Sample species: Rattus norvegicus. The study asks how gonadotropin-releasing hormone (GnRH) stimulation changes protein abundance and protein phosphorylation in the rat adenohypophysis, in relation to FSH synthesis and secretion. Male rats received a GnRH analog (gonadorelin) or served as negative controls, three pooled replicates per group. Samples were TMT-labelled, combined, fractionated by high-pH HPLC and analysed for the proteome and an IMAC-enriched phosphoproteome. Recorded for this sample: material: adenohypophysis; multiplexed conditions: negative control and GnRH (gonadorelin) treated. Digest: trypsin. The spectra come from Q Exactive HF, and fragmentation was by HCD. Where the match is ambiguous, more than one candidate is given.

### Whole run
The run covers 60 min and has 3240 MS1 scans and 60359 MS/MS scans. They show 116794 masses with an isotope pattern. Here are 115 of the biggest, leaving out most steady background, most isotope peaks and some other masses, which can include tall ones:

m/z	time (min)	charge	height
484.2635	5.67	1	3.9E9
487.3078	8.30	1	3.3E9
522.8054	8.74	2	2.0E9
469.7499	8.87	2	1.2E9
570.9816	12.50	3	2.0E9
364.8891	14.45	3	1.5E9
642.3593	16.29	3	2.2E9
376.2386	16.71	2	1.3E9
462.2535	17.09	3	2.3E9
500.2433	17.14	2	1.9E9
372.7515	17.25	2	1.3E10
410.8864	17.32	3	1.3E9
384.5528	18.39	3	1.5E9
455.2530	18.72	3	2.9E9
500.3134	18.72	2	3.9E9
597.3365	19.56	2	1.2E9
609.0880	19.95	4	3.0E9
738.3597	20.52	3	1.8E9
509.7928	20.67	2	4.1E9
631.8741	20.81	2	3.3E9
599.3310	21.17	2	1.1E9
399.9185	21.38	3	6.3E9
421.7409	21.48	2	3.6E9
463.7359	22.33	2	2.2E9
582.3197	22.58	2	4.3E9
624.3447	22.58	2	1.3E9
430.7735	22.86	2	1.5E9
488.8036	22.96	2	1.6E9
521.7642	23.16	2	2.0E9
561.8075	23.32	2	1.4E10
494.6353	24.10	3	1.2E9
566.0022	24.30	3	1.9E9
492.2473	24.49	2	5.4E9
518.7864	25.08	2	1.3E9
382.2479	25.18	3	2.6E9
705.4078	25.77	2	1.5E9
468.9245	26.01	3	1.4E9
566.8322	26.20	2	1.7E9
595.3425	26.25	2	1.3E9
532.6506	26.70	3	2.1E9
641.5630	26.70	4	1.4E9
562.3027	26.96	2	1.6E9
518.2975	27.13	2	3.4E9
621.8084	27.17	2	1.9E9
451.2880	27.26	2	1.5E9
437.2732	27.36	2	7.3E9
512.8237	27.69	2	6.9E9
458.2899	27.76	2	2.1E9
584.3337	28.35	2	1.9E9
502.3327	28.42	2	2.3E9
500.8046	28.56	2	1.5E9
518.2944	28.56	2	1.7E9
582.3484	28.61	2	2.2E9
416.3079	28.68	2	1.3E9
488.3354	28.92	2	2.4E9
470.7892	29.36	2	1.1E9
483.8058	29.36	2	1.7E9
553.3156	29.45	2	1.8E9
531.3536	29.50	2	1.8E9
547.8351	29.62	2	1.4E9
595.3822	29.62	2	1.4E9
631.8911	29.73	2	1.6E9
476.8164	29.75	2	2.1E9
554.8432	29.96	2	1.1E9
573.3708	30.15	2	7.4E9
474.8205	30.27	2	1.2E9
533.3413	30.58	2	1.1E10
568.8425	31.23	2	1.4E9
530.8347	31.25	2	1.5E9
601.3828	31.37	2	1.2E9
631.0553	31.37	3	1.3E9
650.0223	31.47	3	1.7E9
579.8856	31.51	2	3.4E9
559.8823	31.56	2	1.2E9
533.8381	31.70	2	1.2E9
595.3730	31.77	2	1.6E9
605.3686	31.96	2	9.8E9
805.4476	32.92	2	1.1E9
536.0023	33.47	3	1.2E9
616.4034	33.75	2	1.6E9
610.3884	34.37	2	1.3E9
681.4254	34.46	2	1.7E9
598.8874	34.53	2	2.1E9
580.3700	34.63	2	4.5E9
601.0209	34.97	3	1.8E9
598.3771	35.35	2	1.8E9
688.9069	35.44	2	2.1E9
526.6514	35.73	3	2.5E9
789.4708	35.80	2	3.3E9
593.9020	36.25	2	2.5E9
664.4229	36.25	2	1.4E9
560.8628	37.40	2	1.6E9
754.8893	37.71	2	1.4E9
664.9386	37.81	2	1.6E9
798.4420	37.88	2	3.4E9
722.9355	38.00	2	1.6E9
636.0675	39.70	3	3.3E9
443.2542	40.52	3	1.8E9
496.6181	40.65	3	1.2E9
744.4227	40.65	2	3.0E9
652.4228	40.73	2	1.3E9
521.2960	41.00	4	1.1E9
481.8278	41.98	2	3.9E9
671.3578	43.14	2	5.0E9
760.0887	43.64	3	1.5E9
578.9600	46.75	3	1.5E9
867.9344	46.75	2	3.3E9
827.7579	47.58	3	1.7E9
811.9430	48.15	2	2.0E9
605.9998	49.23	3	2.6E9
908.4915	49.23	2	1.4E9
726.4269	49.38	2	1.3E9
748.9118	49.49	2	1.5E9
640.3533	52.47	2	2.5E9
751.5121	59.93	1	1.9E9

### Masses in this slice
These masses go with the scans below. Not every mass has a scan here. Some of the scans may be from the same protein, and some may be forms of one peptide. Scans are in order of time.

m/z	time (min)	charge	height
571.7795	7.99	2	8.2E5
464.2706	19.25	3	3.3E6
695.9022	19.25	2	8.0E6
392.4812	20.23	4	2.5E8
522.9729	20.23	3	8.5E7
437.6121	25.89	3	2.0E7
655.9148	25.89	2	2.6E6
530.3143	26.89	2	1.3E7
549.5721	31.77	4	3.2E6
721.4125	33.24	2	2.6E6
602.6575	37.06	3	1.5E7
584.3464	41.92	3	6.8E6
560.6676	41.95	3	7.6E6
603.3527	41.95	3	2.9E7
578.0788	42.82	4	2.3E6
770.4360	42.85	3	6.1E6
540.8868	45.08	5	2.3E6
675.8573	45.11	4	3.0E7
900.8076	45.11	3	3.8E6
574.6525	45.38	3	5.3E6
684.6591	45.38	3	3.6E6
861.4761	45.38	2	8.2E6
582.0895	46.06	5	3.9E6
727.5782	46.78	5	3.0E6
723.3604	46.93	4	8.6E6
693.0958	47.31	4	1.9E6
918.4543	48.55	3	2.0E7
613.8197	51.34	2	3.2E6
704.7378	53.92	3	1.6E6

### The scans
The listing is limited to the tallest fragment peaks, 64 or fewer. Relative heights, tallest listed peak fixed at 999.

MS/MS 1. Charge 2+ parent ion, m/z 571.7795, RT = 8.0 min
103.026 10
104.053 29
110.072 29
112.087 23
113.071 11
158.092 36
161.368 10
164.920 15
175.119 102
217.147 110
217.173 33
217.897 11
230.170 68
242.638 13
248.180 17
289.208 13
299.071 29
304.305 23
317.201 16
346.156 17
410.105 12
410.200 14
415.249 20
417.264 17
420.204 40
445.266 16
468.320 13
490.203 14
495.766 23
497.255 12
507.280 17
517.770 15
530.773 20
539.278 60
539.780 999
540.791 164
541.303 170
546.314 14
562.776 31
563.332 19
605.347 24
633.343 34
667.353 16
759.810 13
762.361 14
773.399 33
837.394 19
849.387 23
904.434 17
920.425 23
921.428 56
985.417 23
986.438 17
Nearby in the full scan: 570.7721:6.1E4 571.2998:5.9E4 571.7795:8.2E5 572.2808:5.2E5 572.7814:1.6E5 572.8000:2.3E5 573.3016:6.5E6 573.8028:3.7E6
Best hit: [TMT6plex]-SQTSM[Oxidation]GMR
Estimated confidence: 90%
From: Calcium uptake protein 1, mitochondrial (Micu1, Q6P6Q9)
Assignments: 104.053 = immonium M, 112.087 = immonium R-NH3, 158.092 = y1-NH3+, 175.119 = y1+, 230.170 = tag ion, 289.208 = a1+, 317.201 = b1+, 346.156 = y3-NH3+, 417.264 = a2+, 445.266 = b2+, 539.780 = precursor-CH4SO++, 546.314 = b3+, 562.776 = precursor-H2O++, 605.347 = a4+, 633.343 = b4+, 762.361 = b5-H2O+, 773.399 = b6-CH4SO+, 837.394 = b6+

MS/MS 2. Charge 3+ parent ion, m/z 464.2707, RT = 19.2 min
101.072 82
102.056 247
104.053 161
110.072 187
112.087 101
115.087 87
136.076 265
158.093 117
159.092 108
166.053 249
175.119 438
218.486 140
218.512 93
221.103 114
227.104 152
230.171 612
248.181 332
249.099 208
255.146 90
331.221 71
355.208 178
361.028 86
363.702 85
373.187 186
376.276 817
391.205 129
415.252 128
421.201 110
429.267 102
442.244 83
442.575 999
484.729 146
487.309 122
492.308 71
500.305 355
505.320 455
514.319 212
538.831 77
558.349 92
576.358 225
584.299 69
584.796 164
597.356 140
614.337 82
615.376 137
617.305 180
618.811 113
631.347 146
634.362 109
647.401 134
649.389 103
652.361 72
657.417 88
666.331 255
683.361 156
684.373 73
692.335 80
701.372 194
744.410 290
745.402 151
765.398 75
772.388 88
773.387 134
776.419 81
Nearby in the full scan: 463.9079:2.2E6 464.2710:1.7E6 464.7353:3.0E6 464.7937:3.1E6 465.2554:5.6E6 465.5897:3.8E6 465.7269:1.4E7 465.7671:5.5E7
Best hit: [TMT6plex]-QGVTEAAEK[TMT6plex]
Estimated confidence: 99%
From: Gamma-synuclein (Sncg, Q63544) (or a close relative)
Assignments: 101.072 = immonium Q, 102.056 = immonium E, 230.171 = tag ion, 376.276 = y1+, 415.252 = b2+, 487.309 = y2-H2O+, 505.320 = y2+, 514.319 = b3+, 558.349 = y3-H2O+, 576.358 = y3+, 597.356 = b4-H2O+, 615.376 = b4+, 647.401 = y4+, 744.410 = b5+

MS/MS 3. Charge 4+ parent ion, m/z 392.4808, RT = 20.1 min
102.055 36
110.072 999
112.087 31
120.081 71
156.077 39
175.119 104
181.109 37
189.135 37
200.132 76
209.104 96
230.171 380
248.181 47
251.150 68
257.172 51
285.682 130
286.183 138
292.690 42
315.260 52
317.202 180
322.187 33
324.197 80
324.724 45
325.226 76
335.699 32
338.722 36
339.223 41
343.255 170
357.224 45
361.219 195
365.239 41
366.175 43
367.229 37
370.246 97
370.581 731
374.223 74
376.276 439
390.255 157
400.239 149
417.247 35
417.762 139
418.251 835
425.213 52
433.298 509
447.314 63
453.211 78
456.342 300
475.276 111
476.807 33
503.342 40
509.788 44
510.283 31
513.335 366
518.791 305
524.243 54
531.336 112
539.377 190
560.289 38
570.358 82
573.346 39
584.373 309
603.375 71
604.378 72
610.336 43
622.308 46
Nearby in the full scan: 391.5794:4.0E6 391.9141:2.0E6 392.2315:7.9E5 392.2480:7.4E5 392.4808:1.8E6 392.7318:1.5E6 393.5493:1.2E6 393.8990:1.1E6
Best hit: [TMT6plex]-STLSDLHAHK[TMT6plex]
Estimated confidence: 99%
From: Hemoglobin subunit alpha-1/2 (Hba1, P01946) (or a close relative)
Assignments: 110.072 = immonium H, 181.109 = internal-HA-CO, 209.104 = internal-HA, 230.171 = tag ion, 251.150 = internal-LH, 257.172 = y2++, 292.690 = y3++, 317.202 = b1+, 322.187 = internal-LHA, 361.219 = y4++, 366.175 = internal-DLH, 376.276 = y1+, 390.255 = a2+, 400.239 = b2-H2O+, 417.762 = y5++, 418.251 = b2+, 453.211 = internal-SDLH, 475.276 = y6++, 503.342 = a3+, 509.788 = y7-H2O++, 510.283 = y7-NH3++, 513.335 = y2+, 518.791 = y7++, 531.336 = b3+, 584.373 = y3+

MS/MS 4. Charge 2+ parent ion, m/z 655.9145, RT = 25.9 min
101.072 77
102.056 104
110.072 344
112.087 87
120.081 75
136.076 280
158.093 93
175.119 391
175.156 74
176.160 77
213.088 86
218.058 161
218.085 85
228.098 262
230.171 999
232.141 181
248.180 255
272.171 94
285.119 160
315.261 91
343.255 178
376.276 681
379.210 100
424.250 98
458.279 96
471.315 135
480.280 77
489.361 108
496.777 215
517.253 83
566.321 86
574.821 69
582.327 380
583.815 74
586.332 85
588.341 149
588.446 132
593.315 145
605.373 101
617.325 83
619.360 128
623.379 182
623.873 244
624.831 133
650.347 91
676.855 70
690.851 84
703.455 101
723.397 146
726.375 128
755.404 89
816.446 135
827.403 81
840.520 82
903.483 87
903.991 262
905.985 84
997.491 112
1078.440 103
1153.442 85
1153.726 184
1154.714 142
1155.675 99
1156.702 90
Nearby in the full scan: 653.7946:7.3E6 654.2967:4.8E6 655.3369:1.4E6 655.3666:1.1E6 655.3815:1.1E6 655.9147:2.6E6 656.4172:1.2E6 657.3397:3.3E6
Best hit: [TMT6plex]-LQHDVLK[TMT6plex]
Estimated confidence: 99%
From: Calcium uptake protein 1, mitochondrial (Micu1, Q6P6Q9)
Assignments: 101.072 = immonium Q, 110.072 = immonium H, 230.171 = tag ion, 315.261 = a1+, 343.255 = b1+, 376.276 = y1+, 471.315 = b2+, 489.361 = y2+, 703.455 = y4+, 723.397 = b4+, 840.520 = y5+

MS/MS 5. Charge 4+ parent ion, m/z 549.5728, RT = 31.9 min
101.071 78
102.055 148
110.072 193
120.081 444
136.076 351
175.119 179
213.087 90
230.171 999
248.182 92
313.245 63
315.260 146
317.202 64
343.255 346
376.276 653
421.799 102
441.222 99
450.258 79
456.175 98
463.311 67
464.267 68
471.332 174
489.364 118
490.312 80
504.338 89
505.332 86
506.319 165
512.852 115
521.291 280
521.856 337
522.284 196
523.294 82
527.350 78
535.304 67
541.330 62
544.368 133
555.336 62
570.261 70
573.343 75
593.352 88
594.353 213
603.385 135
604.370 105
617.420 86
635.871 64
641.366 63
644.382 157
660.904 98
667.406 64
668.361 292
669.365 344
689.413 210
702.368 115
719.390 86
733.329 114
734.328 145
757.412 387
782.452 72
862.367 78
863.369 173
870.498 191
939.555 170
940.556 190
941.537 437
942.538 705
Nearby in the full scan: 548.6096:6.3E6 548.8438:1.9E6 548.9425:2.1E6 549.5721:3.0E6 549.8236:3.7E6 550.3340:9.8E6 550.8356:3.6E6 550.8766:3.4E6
Best hit: [TMT6plex]-K[TMT6plex]LAAVTYN[Deamidated]GVDNNK[TMT6plex]
Estimated confidence: 98%
From: Septin-7 (Septin7, Q9WVC0)
Assignments: 136.076 = immonium Y, 230.171 = tag ion, 376.276 = y1+, 421.799 = b4++, 471.332 = b5++, 490.312 = y2+, 512.852 = b6-H2O++, 521.856 = b6++, 603.385 = b7++, 604.370 = y3+, 660.904 = b8++, 689.413 = b9++, 702.368 = y4-NH3+, 719.390 = y4+

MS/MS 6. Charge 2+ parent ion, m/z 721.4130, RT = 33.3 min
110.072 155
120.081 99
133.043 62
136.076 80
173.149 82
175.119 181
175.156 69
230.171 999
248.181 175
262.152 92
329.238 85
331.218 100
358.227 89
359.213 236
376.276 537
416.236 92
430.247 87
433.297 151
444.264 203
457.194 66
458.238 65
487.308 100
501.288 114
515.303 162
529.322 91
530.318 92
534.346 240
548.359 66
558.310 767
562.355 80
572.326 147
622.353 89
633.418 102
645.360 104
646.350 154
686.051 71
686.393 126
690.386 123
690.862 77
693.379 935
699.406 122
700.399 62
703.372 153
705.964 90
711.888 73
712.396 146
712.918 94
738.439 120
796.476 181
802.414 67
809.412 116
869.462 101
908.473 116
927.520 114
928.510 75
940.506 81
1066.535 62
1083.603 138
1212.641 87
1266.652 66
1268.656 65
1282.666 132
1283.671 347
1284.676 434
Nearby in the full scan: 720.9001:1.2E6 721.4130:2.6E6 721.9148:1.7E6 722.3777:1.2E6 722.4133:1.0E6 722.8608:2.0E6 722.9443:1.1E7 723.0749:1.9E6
Best hit: [TMT6plex]-EGVMYVGTK[TMT6plex]
Estimated confidence: 99%
From: Gamma-synuclein (Sncg, Q63544)
Assignments: 136.076 = immonium Y, 230.171 = tag ion, 331.218 = a1+, 359.213 = b1+, 376.276 = y1+, 416.236 = b2+, 487.308 = a3+, 515.303 = b3+, 534.346 = y3+, 633.418 = y4+, 646.350 = b4+, 796.476 = y5+, 809.412 = b5+, 908.473 = b6+, 927.520 = y6+, 1066.535 = b8+, 1083.603 = y8+

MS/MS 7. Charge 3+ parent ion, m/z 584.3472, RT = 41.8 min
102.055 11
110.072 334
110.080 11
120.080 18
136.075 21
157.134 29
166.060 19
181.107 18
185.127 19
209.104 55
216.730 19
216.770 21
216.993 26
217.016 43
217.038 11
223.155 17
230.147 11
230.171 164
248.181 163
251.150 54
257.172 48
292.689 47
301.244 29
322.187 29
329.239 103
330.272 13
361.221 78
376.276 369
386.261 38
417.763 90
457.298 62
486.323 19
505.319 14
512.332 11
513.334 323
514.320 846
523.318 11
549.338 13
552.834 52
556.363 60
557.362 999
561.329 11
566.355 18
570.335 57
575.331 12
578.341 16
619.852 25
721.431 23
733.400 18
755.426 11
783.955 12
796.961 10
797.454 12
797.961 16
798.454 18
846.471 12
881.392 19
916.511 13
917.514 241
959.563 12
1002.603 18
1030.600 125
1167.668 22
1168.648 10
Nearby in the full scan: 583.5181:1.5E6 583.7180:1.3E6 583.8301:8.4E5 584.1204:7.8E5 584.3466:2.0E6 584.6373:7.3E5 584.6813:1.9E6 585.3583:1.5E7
Relative to scan 3, the neutral mass is about 184.13 Da heavier. The peaks in common include that scan's y1+, y2+, y2++, y3++, y4++ and y5++.
Best hit: [TMT6plex]-ALSTLSDLHAHK[TMT6plex]
Estimated confidence: 99%
From: Hemoglobin subunit alpha-1/2 (Hba1, P01946) (or a close relative)
Assignments: 110.072 = immonium H, 230.171 = tag ion, 257.172 = y2++, 292.689 = y3++, 322.187 = internal-LHA, 361.221 = y4++, 376.276 = y1+, 417.763 = y5++, 513.334 = y2+, 575.331 = y8++, 578.341 = precursor-H2O+++, 619.852 = b10++, 721.431 = y4+, 917.514 = b7+, 1002.603 = a8+, 1030.600 = b8+, 1167.668 = b9+

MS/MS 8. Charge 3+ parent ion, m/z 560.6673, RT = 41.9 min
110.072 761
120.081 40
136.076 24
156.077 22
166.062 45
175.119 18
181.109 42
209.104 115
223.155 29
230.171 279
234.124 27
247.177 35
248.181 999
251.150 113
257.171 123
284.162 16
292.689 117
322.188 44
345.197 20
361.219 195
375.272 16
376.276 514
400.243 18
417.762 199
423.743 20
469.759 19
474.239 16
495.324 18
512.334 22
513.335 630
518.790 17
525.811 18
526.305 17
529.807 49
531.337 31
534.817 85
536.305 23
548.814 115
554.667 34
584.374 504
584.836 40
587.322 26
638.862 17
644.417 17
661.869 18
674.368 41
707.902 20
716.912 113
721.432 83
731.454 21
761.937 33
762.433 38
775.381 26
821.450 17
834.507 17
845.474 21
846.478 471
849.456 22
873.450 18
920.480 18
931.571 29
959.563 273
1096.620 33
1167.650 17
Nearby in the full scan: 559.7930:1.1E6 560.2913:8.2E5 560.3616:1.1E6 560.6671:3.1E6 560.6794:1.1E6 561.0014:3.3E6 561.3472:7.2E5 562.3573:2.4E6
Relative to scan 7, this peptide measures about 71.04 Da lighter. The two peak together, so the shorter may have broken off the longer in the ion source. Recurring here: that scan's y1+, y2+, y2++, y3++, y4+, y4++ and y5++. Moved by the same mass: scan 7's b7+ to 846.478 (b6+ here), b8+ to 959.563 (b7+ here), b9+ to 1096.620 (b8+ here).
Best hit: [TMT6plex]-LSTLSDLHAHK[TMT6plex]
Estimated confidence: 99%
From: Hemoglobin subunit alpha-1/2 (Hba1, P01946) (or a close relative)
Assignments: 110.072 = immonium H, 181.109 = internal-HA-CO, 209.104 = internal-HA, 223.155 = internal-LH-CO, 230.171 = tag ion, 251.150 = internal-LH, 257.171 = y2++, 292.689 = y3++, 322.188 = internal-LHA, 361.219 = y4++, 376.276 = y1+, 417.762 = y5++, 495.324 = y2-H2O+, 513.335 = y2+, 518.790 = y7++, 531.337 = b3+, 548.814 = b8++, 554.667 = precursor-H2O+++, 584.374 = y3+, 644.417 = b4+, 721.432 = y4+, 731.454 = b5+, 846.478 = b6+, 931.571 = a7+, 959.563 = b7+, 1096.620 = b8+, 1167.650 = b9+

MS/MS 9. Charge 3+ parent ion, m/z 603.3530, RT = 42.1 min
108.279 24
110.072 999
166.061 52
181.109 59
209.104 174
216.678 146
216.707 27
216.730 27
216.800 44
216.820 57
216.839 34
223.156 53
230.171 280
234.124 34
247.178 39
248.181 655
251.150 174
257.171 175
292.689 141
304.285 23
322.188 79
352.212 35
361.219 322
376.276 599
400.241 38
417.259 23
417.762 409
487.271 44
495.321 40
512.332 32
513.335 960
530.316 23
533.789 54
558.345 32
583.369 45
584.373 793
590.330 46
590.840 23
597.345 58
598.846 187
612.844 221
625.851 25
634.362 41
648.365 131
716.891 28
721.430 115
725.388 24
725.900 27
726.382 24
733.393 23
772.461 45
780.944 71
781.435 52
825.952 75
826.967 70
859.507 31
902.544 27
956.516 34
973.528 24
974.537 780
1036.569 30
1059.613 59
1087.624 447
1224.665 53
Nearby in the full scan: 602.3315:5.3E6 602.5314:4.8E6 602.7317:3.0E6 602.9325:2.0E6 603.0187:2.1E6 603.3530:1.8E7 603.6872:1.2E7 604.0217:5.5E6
Compared with scan 7, this peptide measures about 57.02 Da heavier. The two peak together, so the shorter may have broken off the longer in the ion source. Recurring here: that scan's y1+, y2+, y2++, y3++, y4+, y4++ and y5++. Shifted by that mass, divided by the ion's charge: that scan's b7+ to 974.537 (b8+ here), b8+ to 1087.624 (b9+ here), b10++ to 648.365 (b11++ here).
Best hit: [TMT6plex]-GALSTLSDLHAHK[TMT6plex]
Estimated confidence: 99%
From: Hemoglobin subunit alpha-1/2 (Hba1, P01946) (or a close relative)
Assignments: 110.072 = immonium H, 181.109 = internal-HA-CO, 209.104 = internal-HA, 223.156 = internal-LH-CO, 230.171 = tag ion, 251.150 = internal-LH, 257.171 = y2++, 292.689 = y3++, 322.188 = internal-LHA, 361.219 = y4++, 376.276 = y1+, 417.762 = y5++, 495.321 = y2-H2O+, 513.335 = y2+, 558.345 = b4+, 584.373 = y3+, 597.345 = precursor-H2O+++, 612.844 = b10++, 625.851 = y9++, 648.365 = b11++, 716.891 = b12++, 721.430 = y4+, 859.507 = b7+, 956.516 = b8-H2O+, 974.537 = b8+, 1036.569 = y7+, 1087.624 = b9+

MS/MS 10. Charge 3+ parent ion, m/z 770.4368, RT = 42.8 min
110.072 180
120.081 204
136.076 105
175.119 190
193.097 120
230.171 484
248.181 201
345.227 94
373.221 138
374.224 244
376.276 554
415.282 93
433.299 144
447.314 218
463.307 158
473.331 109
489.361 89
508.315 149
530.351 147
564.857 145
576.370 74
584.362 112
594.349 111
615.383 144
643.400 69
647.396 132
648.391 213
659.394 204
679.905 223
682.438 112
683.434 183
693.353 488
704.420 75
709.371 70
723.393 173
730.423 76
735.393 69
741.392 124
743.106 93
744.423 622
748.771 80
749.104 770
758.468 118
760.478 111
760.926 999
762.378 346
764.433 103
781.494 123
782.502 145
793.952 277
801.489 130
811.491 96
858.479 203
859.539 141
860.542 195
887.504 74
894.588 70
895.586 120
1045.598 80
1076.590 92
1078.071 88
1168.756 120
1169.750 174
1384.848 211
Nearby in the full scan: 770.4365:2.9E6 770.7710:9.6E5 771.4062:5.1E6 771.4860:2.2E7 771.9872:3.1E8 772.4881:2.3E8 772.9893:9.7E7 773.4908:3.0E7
Best hit: [TMT6plex]-K[TMT6plex]LEGELTEEVEM[Oxidation]AK[TMT6plex]
Estimated confidence: 99%
From: Structural maintenance of chromosomes protein 1A (Smc1a, Q9Z1M9)
Assignments: 230.171 = tag ion, 376.276 = y1+, 415.282 = b3++, 447.314 = y2+, 508.315 = b5++, 530.351 = y3-CH4SO+, 564.857 = b6++, 594.349 = y3+, 615.383 = b7++, 659.394 = y4-CH4SO+, 679.905 = b8++, 723.393 = y4+, 744.423 = b9++, 749.104 = precursor-CH4SO+++, 758.468 = y5-CH4SO+, 764.433 = precursor-H2O+++, 793.952 = b10++, 858.479 = b11++, 887.504 = y6-CH4SO+

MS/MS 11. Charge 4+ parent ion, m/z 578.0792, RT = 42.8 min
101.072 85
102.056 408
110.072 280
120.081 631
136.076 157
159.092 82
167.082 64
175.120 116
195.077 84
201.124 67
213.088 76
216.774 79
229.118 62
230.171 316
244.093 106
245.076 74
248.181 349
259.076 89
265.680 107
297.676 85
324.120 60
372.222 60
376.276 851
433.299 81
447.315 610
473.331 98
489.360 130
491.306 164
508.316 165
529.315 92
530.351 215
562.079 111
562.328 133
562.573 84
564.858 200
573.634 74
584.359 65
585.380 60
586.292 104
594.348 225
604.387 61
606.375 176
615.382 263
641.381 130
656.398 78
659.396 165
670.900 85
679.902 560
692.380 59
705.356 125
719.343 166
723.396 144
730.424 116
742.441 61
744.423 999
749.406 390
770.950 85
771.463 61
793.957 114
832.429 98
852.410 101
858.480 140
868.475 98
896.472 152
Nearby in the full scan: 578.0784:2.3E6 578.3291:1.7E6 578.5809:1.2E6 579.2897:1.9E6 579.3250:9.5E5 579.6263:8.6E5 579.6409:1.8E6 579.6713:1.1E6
The same neutral mass as scan 10, at another charge and at about the same time. Shared peaks include scan 10's b8++, b9++, b10++, b11++, y1+, y2+, y3+ and y4+.
Best hit: [TMT6plex]-K[TMT6plex]LEGELTEEVEM[Oxidation]AK[TMT6plex]
Estimated confidence: 99%
From: Structural maintenance of chromosomes protein 1A (Smc1a, Q9Z1M9)
Assignments: 102.056 = immonium E, 201.124 = internal-EV-CO, 229.118 = internal-EV, 230.171 = tag ion, 265.680 = y3-CH4SO++, 297.676 = y3++, 376.276 = y1+, 447.315 = y2+, 508.316 = b5++, 530.351 = y3-CH4SO+, 562.079 = precursor-CH4SO++++, 562.328 = precursor-CH4SO++++ isotope, 564.858 = b6++, 594.348 = y3+, 606.375 = b7-H2O++, 615.382 = b7++, 659.396 = y4-CH4SO+, 670.900 = b8-H2O++, 679.902 = b8++, 723.396 = y4+, 744.423 = b9++, 793.957 = b10++, 858.480 = b11++

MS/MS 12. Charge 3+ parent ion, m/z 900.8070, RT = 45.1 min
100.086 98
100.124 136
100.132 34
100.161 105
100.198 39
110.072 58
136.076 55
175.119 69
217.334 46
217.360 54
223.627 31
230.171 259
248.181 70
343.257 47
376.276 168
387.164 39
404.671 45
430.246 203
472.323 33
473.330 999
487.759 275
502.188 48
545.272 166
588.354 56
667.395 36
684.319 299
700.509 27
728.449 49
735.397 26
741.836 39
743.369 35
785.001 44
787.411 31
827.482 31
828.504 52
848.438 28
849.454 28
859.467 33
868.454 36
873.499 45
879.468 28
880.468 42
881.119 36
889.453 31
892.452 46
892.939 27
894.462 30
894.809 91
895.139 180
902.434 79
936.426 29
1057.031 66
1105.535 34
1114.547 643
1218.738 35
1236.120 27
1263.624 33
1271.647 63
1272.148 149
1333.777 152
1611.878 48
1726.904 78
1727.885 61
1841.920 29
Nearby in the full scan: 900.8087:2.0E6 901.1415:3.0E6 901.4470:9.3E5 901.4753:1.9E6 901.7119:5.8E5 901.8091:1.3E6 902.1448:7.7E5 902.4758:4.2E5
Best hit: [TMT6plex]-LK[TMT6plex]EFLEDYDDDRDDPK[TMT6plex]
Estimated confidence: 99%
From: RNA-binding protein 25 (Rbm25, A0A8I6GMR5)
Assignments: 136.076 = immonium Y, 230.171 = tag ion, 343.257 = b1+, 376.276 = y1+, 387.164 = internal-DDR, 430.246 = y5++, 473.330 = y2+, 487.759 = y6++, 502.188 = internal-DDDR, 545.272 = y7++, 588.354 = y3+, 667.395 = b7++, 684.319 = y9++, 700.509 = b2+, 741.836 = y10++, 894.809 = precursor-H2O+++, 895.139 = precursor-NH3+++, 936.426 = y13++, 1057.031 = b13++, 1105.535 = b14-H2O++, 1114.547 = b14++, 1218.738 = b6+, 1333.777 = b7+, 1611.878 = b9+, 1726.904 = b10+, 1841.920 = b11+

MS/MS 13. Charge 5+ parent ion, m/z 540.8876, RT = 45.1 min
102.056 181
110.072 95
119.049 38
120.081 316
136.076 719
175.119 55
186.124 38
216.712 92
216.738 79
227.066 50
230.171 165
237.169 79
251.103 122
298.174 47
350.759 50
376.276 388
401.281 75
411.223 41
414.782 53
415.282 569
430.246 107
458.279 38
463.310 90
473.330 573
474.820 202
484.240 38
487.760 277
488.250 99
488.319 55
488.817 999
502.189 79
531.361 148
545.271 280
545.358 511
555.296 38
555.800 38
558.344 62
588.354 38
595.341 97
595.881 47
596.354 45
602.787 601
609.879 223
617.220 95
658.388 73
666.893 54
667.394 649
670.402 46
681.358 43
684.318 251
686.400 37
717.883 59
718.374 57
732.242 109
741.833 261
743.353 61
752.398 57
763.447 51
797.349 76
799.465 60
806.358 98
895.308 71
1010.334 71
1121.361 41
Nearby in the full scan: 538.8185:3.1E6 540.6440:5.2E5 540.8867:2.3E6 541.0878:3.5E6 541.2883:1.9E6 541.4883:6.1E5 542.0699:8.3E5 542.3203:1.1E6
The same neutral mass as scan 12, at another charge and at about the same time. Shared peaks include that scan's y1+, y2+, y3+, y5++, y6++, y7++, y9++ and y10++.
Best hit: [TMT6plex]-LK[TMT6plex]EFLEDYDDDRDDPK[TMT6plex]
Estimated confidence: 99%
From: RNA-binding protein 25 (Rbm25, A0A8I6GMR5)
Assignments: 102.056 = immonium E, 120.081 = immonium F, 136.076 = immonium Y, 230.171 = tag ion, 237.169 = y2++, 350.759 = b2++, 376.276 = y1+, 415.282 = b3++, 430.246 = y5++, 473.330 = y2+, 487.760 = y6++, 488.817 = b4++, 502.189 = internal-DDDR, 545.271 = y7++, 545.358 = b5++, 588.354 = y3+, 602.787 = y8++, 609.879 = b6++, 658.388 = b7-H2O++, 667.394 = b7++, 684.318 = y9++, 741.833 = y10++, 797.349 = y11-H2O++, 806.358 = y11++

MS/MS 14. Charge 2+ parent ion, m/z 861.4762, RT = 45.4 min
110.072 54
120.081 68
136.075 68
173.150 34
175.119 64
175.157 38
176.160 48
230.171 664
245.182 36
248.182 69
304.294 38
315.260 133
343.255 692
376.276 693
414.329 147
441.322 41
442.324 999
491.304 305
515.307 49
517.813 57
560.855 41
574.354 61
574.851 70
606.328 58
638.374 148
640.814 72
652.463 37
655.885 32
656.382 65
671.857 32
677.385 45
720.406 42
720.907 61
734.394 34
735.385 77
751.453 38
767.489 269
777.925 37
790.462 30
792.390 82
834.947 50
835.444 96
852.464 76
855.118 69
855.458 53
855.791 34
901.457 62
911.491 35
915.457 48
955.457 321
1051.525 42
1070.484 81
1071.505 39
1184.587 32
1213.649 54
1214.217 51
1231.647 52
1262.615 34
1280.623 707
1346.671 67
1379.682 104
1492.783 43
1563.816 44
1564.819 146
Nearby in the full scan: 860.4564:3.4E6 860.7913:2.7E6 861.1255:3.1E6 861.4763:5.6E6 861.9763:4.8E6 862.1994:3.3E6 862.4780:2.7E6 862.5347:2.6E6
Best hit: [TMT6plex]-LVPLDYGEDDK[TMT6plex]
Estimated confidence: 99%
From: RNA-binding protein 25 (Rbm25, A0A8I6GMR5)
Assignments: 136.075 = immonium Y, 230.171 = tag ion, 315.260 = a1+, 343.255 = b1+, 376.276 = y1+, 414.329 = a2+, 442.324 = b2+, 491.304 = y2+, 606.328 = y3+, 640.814 = y9++, 652.463 = b4+, 767.489 = b5+, 792.390 = y5+, 852.464 = precursor-H2O++, 955.457 = y6+, 1070.484 = y7+, 1231.647 = b9+, 1262.615 = y9-H2O+, 1280.623 = y9+, 1346.671 = b10+, 1379.682 = y10+

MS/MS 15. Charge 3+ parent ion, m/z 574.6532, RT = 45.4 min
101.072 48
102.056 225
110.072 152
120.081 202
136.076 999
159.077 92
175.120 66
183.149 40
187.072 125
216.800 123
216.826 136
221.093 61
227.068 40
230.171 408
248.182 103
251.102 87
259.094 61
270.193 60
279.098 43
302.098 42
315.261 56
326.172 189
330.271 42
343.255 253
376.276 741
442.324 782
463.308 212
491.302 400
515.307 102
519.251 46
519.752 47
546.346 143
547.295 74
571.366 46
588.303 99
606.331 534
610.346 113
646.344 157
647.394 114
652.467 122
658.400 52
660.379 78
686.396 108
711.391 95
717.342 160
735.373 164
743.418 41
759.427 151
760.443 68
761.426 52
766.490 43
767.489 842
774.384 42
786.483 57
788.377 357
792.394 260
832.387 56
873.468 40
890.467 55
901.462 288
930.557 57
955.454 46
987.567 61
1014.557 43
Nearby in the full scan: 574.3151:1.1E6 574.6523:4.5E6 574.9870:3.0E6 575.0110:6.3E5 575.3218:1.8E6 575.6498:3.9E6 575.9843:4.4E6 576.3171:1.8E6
Same neutral mass as scan 14, in a different charge state and at about the same time. Shared peaks include that scan's b2+, b4+, b5+, y1+, y2+, y3+, y5+ and y6+.
Best hit: [TMT6plex]-LVPLDYGEDDK[TMT6plex]
Estimated confidence: 99%
From: RNA-binding protein 25 (Rbm25, A0A8I6GMR5)
Assignments: 102.056 = immonium E, 136.076 = immonium Y, 159.077 = internal-GE-CO, 187.072 = internal-GE, 221.093 = internal-YG, 230.171 = tag ion, 251.102 = internal-DY-CO, 279.098 = internal-DY, 302.098 = internal-GED, 315.261 = a1+, 326.172 = internal-PLD, 343.255 = b1+, 376.276 = y1+, 442.324 = b2+, 491.302 = y2+, 606.331 = y3+, 652.467 = b4+, 735.373 = y4+, 767.489 = b5+, 774.384 = y5-H2O+, 792.394 = y5+, 930.557 = b6+, 955.454 = y6+, 987.567 = b7+
Further peaks fit a co-eluting peptide: [TMT6plex]-GWDEALLTM[Oxidation]SK[TMT6plex] [z=3] - 463.308 = y2+, 610.346 = y3+, 711.391 = y4+, 717.342 = b4+, 788.377 = b5+, 901.462 = b6+

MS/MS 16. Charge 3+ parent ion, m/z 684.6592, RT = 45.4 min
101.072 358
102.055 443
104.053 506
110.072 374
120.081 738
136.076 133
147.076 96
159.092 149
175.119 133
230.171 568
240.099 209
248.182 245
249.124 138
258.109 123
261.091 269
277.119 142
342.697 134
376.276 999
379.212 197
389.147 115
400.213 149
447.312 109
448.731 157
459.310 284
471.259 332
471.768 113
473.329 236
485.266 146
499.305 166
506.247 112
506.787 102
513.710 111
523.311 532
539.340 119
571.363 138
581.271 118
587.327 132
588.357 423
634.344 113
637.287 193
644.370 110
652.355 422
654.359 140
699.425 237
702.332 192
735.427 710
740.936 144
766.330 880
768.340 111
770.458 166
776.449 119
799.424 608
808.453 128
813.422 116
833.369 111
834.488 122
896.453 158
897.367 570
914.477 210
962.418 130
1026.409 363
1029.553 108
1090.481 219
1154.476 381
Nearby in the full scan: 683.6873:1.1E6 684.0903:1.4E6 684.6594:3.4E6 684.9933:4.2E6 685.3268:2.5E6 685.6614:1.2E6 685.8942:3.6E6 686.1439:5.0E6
Best hit: [TMT6plex]-M[Oxidation]EMEMEQVFEM[Oxidation]K[TMT6plex]
Estimated confidence: 95%
From: Septin-7 (Septin7, Q9WVC0)
Assignments: 101.072 = immonium Q, 102.055 = immonium E, 104.053 = immonium M, 120.081 = immonium F, 230.171 = tag ion, 240.099 = internal-EQ-H2O, 249.124 = internal-FE-CO, 258.109 = internal-EQ, 261.091 = internal-EM, 277.119 = internal-FE, 376.276 = y1+, 389.147 = internal-MEQ, 400.213 = y4++, 459.310 = y2-CH4SO+, 506.247 = b2+, 523.311 = y2+, 588.357 = y3-CH4SO+, 634.344 = y3-H2O+, 637.287 = b3+, 652.355 = y3+, 702.332 = b4-CH4SO+, 735.427 = y4-CH4SO+, 766.330 = b4+, 799.424 = y4+, 833.369 = b5-CH4SO+, 834.488 = y5-CH4SO+, 897.367 = b5+, 962.418 = b6-CH4SO+, 1026.409 = b6+, 1154.476 = b7+

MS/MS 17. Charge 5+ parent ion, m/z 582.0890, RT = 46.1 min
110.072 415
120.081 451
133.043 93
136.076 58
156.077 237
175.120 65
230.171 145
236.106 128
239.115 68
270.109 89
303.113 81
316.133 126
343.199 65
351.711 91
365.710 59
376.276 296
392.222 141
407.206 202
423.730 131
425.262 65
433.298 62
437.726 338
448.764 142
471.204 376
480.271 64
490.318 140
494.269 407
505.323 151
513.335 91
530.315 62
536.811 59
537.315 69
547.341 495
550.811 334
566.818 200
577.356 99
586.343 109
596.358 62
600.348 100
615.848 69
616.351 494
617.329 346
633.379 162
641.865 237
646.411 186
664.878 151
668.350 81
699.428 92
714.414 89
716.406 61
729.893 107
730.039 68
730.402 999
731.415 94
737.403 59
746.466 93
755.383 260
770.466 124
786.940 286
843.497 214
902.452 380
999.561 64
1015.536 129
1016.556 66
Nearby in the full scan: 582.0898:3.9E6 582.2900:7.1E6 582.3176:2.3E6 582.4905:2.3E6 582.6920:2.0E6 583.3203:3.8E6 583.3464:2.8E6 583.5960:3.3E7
Best hit: [TMT6plex]-FLSHC[Carbamidomethyl]LLVTLAC[Carbamidomethyl]HHPGDFTPAM[Oxidation]H
Estimated confidence: 98%
From: Hemoglobin subunit alpha-1/2 (Hba1, P01946) (or a close relative)
Assignments: 110.072 = immonium H, 120.081 = immonium F, 133.043 = immonium C(cam), 156.077 = y1+, 230.171 = tag ion, 236.106 = y4++, 239.115 = y2-CH4SO+, 270.109 = internal-PGD, 303.113 = y2+, 316.133 = internal-PAM[Oxidation], 407.206 = y4-CH4SO+, 437.726 = b5++, 471.204 = y4+, 494.269 = b6++, 550.811 = b7++, 577.356 = b3+, 600.348 = b8++, 641.865 = b9-H2O++, 714.414 = b4+, 730.039 = b17+++

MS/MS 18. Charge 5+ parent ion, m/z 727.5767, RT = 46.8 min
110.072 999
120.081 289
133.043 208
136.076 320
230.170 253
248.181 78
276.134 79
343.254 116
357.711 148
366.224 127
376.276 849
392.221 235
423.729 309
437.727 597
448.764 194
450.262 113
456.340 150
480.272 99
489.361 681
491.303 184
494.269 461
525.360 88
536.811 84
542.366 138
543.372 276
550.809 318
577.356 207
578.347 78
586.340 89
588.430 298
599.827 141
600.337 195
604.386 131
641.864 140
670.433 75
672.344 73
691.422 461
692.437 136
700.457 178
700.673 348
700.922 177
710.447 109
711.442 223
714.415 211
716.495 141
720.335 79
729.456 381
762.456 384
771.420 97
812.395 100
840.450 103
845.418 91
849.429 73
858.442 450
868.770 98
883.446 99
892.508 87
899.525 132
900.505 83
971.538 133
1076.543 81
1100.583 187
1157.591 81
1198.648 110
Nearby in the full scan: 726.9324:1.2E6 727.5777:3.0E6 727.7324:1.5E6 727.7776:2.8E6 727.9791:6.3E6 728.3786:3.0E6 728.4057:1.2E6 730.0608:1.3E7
Against scan 17, this peptide measures about 727.44 Da heavier. Shared peaks include that scan's b3+, b4+, b5++, b6++ and b7++. Shifted by that mass, divided by the ion's charge: scan 17's y4+ to 1198.648 (y9+ here), y4++ to 599.827 (y9++ here).
Best hit: [TMT6plex]-FLSHC[Carbamidomethyl]LLVTLAC[Carbamidomethyl]HHPGDFTPAMHASLDK[TMT6plex]
Estimated confidence: 98%
From: Hemoglobin subunit alpha-1/2 (Hba1, P01946) (or a close relative)
Assignments: 110.072 = immonium H, 120.081 = immonium F, 133.043 = immonium C(cam), 230.170 = tag ion, 357.711 = b4++, 376.276 = y1+, 437.727 = b5++, 450.262 = y6++, 491.303 = y2+, 494.269 = b6++, 550.809 = b7++, 577.356 = b3+, 599.827 = y9++, 604.386 = y3+, 641.864 = b9-H2O++, 691.422 = y4+, 714.415 = b4+, 762.456 = y5+, 812.395 = y20+++, 845.418 = y21+++, 849.429 = y14-H2O++, 858.442 = y14++, 868.770 = b21+++, 1198.648 = y9+

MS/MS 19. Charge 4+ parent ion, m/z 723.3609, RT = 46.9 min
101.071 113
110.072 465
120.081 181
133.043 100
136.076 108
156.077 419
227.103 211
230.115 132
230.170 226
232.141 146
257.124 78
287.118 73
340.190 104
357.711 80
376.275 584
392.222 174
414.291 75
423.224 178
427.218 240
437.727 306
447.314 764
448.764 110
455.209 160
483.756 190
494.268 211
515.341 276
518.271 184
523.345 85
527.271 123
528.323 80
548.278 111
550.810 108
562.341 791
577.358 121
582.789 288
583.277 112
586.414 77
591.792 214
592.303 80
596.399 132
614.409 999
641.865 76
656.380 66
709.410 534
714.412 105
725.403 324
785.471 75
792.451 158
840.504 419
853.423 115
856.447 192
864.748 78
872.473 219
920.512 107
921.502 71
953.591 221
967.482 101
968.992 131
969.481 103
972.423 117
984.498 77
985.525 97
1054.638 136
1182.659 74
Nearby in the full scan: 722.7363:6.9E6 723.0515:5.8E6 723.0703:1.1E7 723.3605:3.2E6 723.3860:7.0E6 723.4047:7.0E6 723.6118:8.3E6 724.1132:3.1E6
Against scan 17, the neutral mass is about 15.99 Da lighter. The peaks in common include scan 17's b3+, b4+, b5++, b6++, b7++ and y1+. Moved by the same mass: scan 17's y2+ to 287.118, y4+ to 455.209.
Best hit: [TMT6plex]-FLSHC[Carbamidomethyl]LLVTLAC[Carbamidomethyl]HHPGDFTPAMH
Estimated confidence: 90%
From: Hemoglobin subunit alpha-1/2 (Hba1, P01946) (or a close relative)
Assignments: 110.072 = immonium H, 120.081 = immonium F, 133.043 = immonium C(cam), 156.077 = y1+, 230.170 = tag ion, 287.118 = y2+, 357.711 = b4++, 437.727 = b5++, 455.209 = y4+, 494.268 = b6++, 550.810 = b7++, 577.358 = b3+, 641.865 = b9-H2O++, 714.412 = b4+, 972.423 = y9+

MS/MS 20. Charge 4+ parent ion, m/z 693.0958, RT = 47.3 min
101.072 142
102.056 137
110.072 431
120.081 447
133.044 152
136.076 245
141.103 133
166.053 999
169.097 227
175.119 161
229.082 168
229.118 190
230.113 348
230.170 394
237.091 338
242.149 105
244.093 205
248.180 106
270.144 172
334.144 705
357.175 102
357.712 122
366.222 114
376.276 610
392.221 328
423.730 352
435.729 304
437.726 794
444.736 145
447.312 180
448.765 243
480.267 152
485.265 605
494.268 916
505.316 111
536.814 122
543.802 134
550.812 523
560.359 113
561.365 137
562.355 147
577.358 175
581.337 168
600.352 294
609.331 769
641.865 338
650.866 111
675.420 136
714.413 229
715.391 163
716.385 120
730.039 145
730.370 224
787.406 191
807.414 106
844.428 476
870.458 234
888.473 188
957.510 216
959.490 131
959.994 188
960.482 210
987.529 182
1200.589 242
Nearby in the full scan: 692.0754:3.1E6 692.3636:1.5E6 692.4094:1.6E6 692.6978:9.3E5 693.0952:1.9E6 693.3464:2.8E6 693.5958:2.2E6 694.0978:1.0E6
Relative to scan 17, the neutral mass is about 137.05 Da lighter. The peaks in common include scan 17's b3+, b4+, b5++, b6++, b7++ and b17+++. Shifted by that mass: that scan's y2+ to 166.053 (y1+ here), y4+ to 334.144 (y3+ here).
Best hit: [TMT6plex]-FLSHC[Carbamidomethyl]LLVTLAC[Carbamidomethyl]HHPGDFTPAM[Oxidation]
Estimated confidence: 99%
From: Hemoglobin subunit alpha-1/2 (Hba1, P01946) (or a close relative)
Assignments: 102.056 = y1-CH4SO+, 110.072 = immonium H, 120.081 = immonium F, 133.044 = immonium C(cam), 141.103 = internal-PA-CO, 166.053 = y1+, 169.097 = internal-PA, 230.170 = tag ion, 237.091 = y2+, 270.144 = y3-CH4SO+, 334.144 = y3+, 357.712 = b4++, 437.726 = b5++, 485.265 = b6-H2O++, 494.268 = b6++, 550.812 = b7++, 577.358 = b3+, 641.865 = b9-H2O++, 650.866 = b9++, 714.413 = b4+, 730.039 = b17+++, 730.370 = b17+++ isotope, 987.529 = b6+

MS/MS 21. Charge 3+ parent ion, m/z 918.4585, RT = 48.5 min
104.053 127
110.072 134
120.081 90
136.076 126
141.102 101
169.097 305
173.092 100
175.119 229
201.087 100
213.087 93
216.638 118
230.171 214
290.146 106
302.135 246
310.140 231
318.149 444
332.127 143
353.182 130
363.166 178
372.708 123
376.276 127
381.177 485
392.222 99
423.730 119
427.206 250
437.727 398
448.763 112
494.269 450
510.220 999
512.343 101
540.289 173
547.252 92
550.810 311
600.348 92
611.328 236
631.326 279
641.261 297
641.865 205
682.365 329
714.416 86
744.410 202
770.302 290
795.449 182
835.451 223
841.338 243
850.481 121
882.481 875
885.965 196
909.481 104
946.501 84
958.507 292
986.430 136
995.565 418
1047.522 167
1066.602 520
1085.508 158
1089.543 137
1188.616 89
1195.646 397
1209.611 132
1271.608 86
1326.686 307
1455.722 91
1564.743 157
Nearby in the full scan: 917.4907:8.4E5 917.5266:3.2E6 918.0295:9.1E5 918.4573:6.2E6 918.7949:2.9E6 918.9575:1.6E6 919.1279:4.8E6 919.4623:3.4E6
Against scan 20, this peptide measures about 16.00 Da lighter. The peaks in common include scan 20's b4+, b5++, b6++ and b7++. Moved by the same mass: scan 20's y3+ to 318.149.
Best hit: [TMT6plex]-FLSHC[Carbamidomethyl]LLVTLAC[Carbamidomethyl]HHPGDFTPAM
Estimated confidence: 50%
From: Hemoglobin subunit alpha-1/2 (Hba1, P01946) (or a close relative), if the peptide is right
Assignments: 104.053 = immonium M, 110.072 = immonium H, 120.081 = immonium F, 230.171 = tag ion, 318.149 = y3+, 437.727 = b5++, 494.269 = b6++, 550.810 = b7++, 600.348 = b8++, 641.865 = b9-H2O++, 714.416 = b4+, 1209.611 = b19-H2O++

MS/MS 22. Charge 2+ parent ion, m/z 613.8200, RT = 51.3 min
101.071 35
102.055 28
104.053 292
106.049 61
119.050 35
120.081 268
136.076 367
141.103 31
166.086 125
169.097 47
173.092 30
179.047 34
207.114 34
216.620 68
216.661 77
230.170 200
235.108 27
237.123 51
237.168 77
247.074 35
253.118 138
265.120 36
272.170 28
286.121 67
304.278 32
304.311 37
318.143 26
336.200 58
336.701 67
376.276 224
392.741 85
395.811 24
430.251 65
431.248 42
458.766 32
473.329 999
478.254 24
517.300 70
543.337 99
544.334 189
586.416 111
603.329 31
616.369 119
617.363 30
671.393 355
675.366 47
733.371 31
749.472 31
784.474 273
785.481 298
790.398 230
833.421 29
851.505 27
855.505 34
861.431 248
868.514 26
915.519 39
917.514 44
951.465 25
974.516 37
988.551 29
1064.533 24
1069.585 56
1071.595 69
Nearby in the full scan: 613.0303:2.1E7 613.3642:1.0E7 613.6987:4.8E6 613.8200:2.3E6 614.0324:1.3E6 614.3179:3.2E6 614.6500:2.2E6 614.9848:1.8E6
Best hit: [TMT6plex]-SNLMDAISF
Estimated confidence: 99%
From: Structural maintenance of chromosomes protein 1A (Smc1a, Q9Z1M9)
Assignments: 104.053 = immonium M, 120.081 = immonium F, 166.086 = y1+, 230.170 = tag ion, 235.108 = y2-H2O+, 253.118 = y2+, 431.248 = b2+, 544.334 = b3+, 675.366 = b4+, 790.398 = b5+, 861.431 = b6+, 974.516 = b7+

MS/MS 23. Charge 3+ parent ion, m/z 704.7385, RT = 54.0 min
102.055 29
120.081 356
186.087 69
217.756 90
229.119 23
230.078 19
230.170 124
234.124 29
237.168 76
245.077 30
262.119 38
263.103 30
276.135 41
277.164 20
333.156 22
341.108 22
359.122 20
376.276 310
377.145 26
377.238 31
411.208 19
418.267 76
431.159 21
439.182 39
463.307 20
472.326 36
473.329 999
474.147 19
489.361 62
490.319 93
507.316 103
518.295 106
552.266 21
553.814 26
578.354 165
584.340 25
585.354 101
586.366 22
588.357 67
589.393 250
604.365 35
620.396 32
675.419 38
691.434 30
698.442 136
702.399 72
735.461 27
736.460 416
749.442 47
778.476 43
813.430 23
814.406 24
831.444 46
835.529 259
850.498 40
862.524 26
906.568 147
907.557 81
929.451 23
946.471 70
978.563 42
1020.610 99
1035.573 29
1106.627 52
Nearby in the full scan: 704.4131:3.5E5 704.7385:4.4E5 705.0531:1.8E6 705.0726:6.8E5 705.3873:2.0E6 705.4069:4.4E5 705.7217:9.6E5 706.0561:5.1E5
Best hit: [TMT6plex]-NFLVFQGAVESIAMK[TMT6plex]
Estimated confidence: 98%
From: Structural maintenance of chromosomes protein 1A (Smc1a, Q9Z1M9)
Assignments: 102.055 = immonium E, 120.081 = immonium F, 230.170 = tag ion, 333.156 = internal-FQG, 376.276 = y1+, 507.316 = y2+, 578.354 = y3+, 586.366 = b3-H2O+, 604.365 = b3+, 691.434 = y4+, 778.476 = y5+, 850.498 = b5+, 978.563 = b6+, 1035.573 = b7+, 1106.627 = b8+

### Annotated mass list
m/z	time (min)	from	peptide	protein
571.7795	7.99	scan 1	[TMT6plex]-SQTSM[Oxidation]GMR	Micu1
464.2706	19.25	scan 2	[TMT6plex]-QGVTEAAEK[TMT6plex]	Sncg (or a close relative)
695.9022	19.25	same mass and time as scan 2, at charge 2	[TMT6plex]-QGVTEAAEK[TMT6plex]	Sncg (or a close relative)
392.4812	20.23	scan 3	[TMT6plex]-STLSDLHAHK[TMT6plex]	Hba1 (or a close relative)
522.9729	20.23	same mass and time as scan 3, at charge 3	[TMT6plex]-STLSDLHAHK[TMT6plex]	Hba1 (or a close relative)
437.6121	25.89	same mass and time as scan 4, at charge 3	[TMT6plex]-LQHDVLK[TMT6plex]	Micu1
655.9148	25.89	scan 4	[TMT6plex]-LQHDVLK[TMT6plex]	Micu1
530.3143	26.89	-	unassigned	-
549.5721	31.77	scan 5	[TMT6plex]-K[TMT6plex]LAAVTYN[Deamidated]GVDNNK[TMT6plex]	Septin7
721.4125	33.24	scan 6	[TMT6plex]-EGVMYVGTK[TMT6plex]	Sncg
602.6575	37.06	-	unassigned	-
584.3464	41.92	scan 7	[TMT6plex]-ALSTLSDLHAHK[TMT6plex]	Hba1 (or a close relative)
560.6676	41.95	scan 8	[TMT6plex]-LSTLSDLHAHK[TMT6plex]	Hba1 (or a close relative)
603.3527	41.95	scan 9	[TMT6plex]-GALSTLSDLHAHK[TMT6plex]	Hba1 (or a close relative)
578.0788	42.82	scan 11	[TMT6plex]-K[TMT6plex]LEGELTEEVEM[Oxidation]AK[TMT6plex]	Smc1a
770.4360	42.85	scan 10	[TMT6plex]-K[TMT6plex]LEGELTEEVEM[Oxidation]AK[TMT6plex]	Smc1a
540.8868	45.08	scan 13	[TMT6plex]-LK[TMT6plex]EFLEDYDDDRDDPK[TMT6plex]	Rbm25
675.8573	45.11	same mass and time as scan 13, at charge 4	[TMT6plex]-LK[TMT6plex]EFLEDYDDDRDDPK[TMT6plex]	Rbm25
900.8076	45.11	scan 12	[TMT6plex]-LK[TMT6plex]EFLEDYDDDRDDPK[TMT6plex]	Rbm25
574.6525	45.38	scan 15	[TMT6plex]-LVPLDYGEDDK[TMT6plex]	Rbm25
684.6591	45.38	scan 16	[TMT6plex]-M[Oxidation]EMEMEQVFEM[Oxidation]K[TMT6plex]	Septin7
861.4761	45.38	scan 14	[TMT6plex]-LVPLDYGEDDK[TMT6plex]	Rbm25
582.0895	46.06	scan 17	[TMT6plex]-FLSHC[Carbamidomethyl]LLVTLAC[Carbamidomethyl]HHPGDFTPAM[Oxidation]H	Hba1 (or a close relative)
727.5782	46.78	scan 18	[TMT6plex]-FLSHC[Carbamidomethyl]LLVTLAC[Carbamidomethyl]HHPGDFTPAMHASLDK[TMT6plex]	Hba1 (or a close relative)
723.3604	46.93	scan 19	[TMT6plex]-FLSHC[Carbamidomethyl]LLVTLAC[Carbamidomethyl]HHPGDFTPAMH	Hba1 (or a close relative)
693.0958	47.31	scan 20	[TMT6plex]-FLSHC[Carbamidomethyl]LLVTLAC[Carbamidomethyl]HHPGDFTPAM[Oxidation]	Hba1 (or a close relative)
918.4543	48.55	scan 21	[TMT6plex]-FLSHC[Carbamidomethyl]LLVTLAC[Carbamidomethyl]HHPGDFTPAM (uncertain)	Hba1 (or a close relative), if the peptide is right
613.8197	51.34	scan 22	[TMT6plex]-SNLMDAISF	Smc1a
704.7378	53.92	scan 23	[TMT6plex]-NFLVFQGAVESIAMK[TMT6plex]	Smc1a

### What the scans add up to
- Scans 1 and 4: 2 peptides of Calcium uptake protein 1, mitochondrial (Micu1, Q6P6Q9). These scans cover residues 254-261 and 305-311 of its 477 residues.
- Scans 2 and 6: 2 peptides of Gamma-synuclein (Sncg, Q63544). These scans cover residues 24-32 and 35-43 of its 123 residues. 1 of the peptides could also come from a close relative.
- Scans 3, 7, 8, 9, 17, 18, 19 and 20: 7 peptides of Hemoglobin subunit alpha-1/2 (Hba1, P01946). These scans cover residues 79-91 and 101-128 of its 142 residues. Scan 21 may belong here too.
- Scans 5 and 16: 2 peptides of Septin-7 (Septin7, Q9WVC0). These scans cover residues 312-325 and 352-363 of its 436 residues.
- Scans 10, 11, 22 and 23: 3 peptides of Structural maintenance of chromosomes protein 1A (Smc1a, Q9Z1M9). These scans cover residues 39-47, 132-146 and 454-467 of its 1233 residues.
- Scans 12, 13, 14 and 15: 2 peptides of RNA-binding protein 25 (Rbm25, A0A8I6GMR5). These scans cover residues 508-523 and 724-734 of its 855 residues.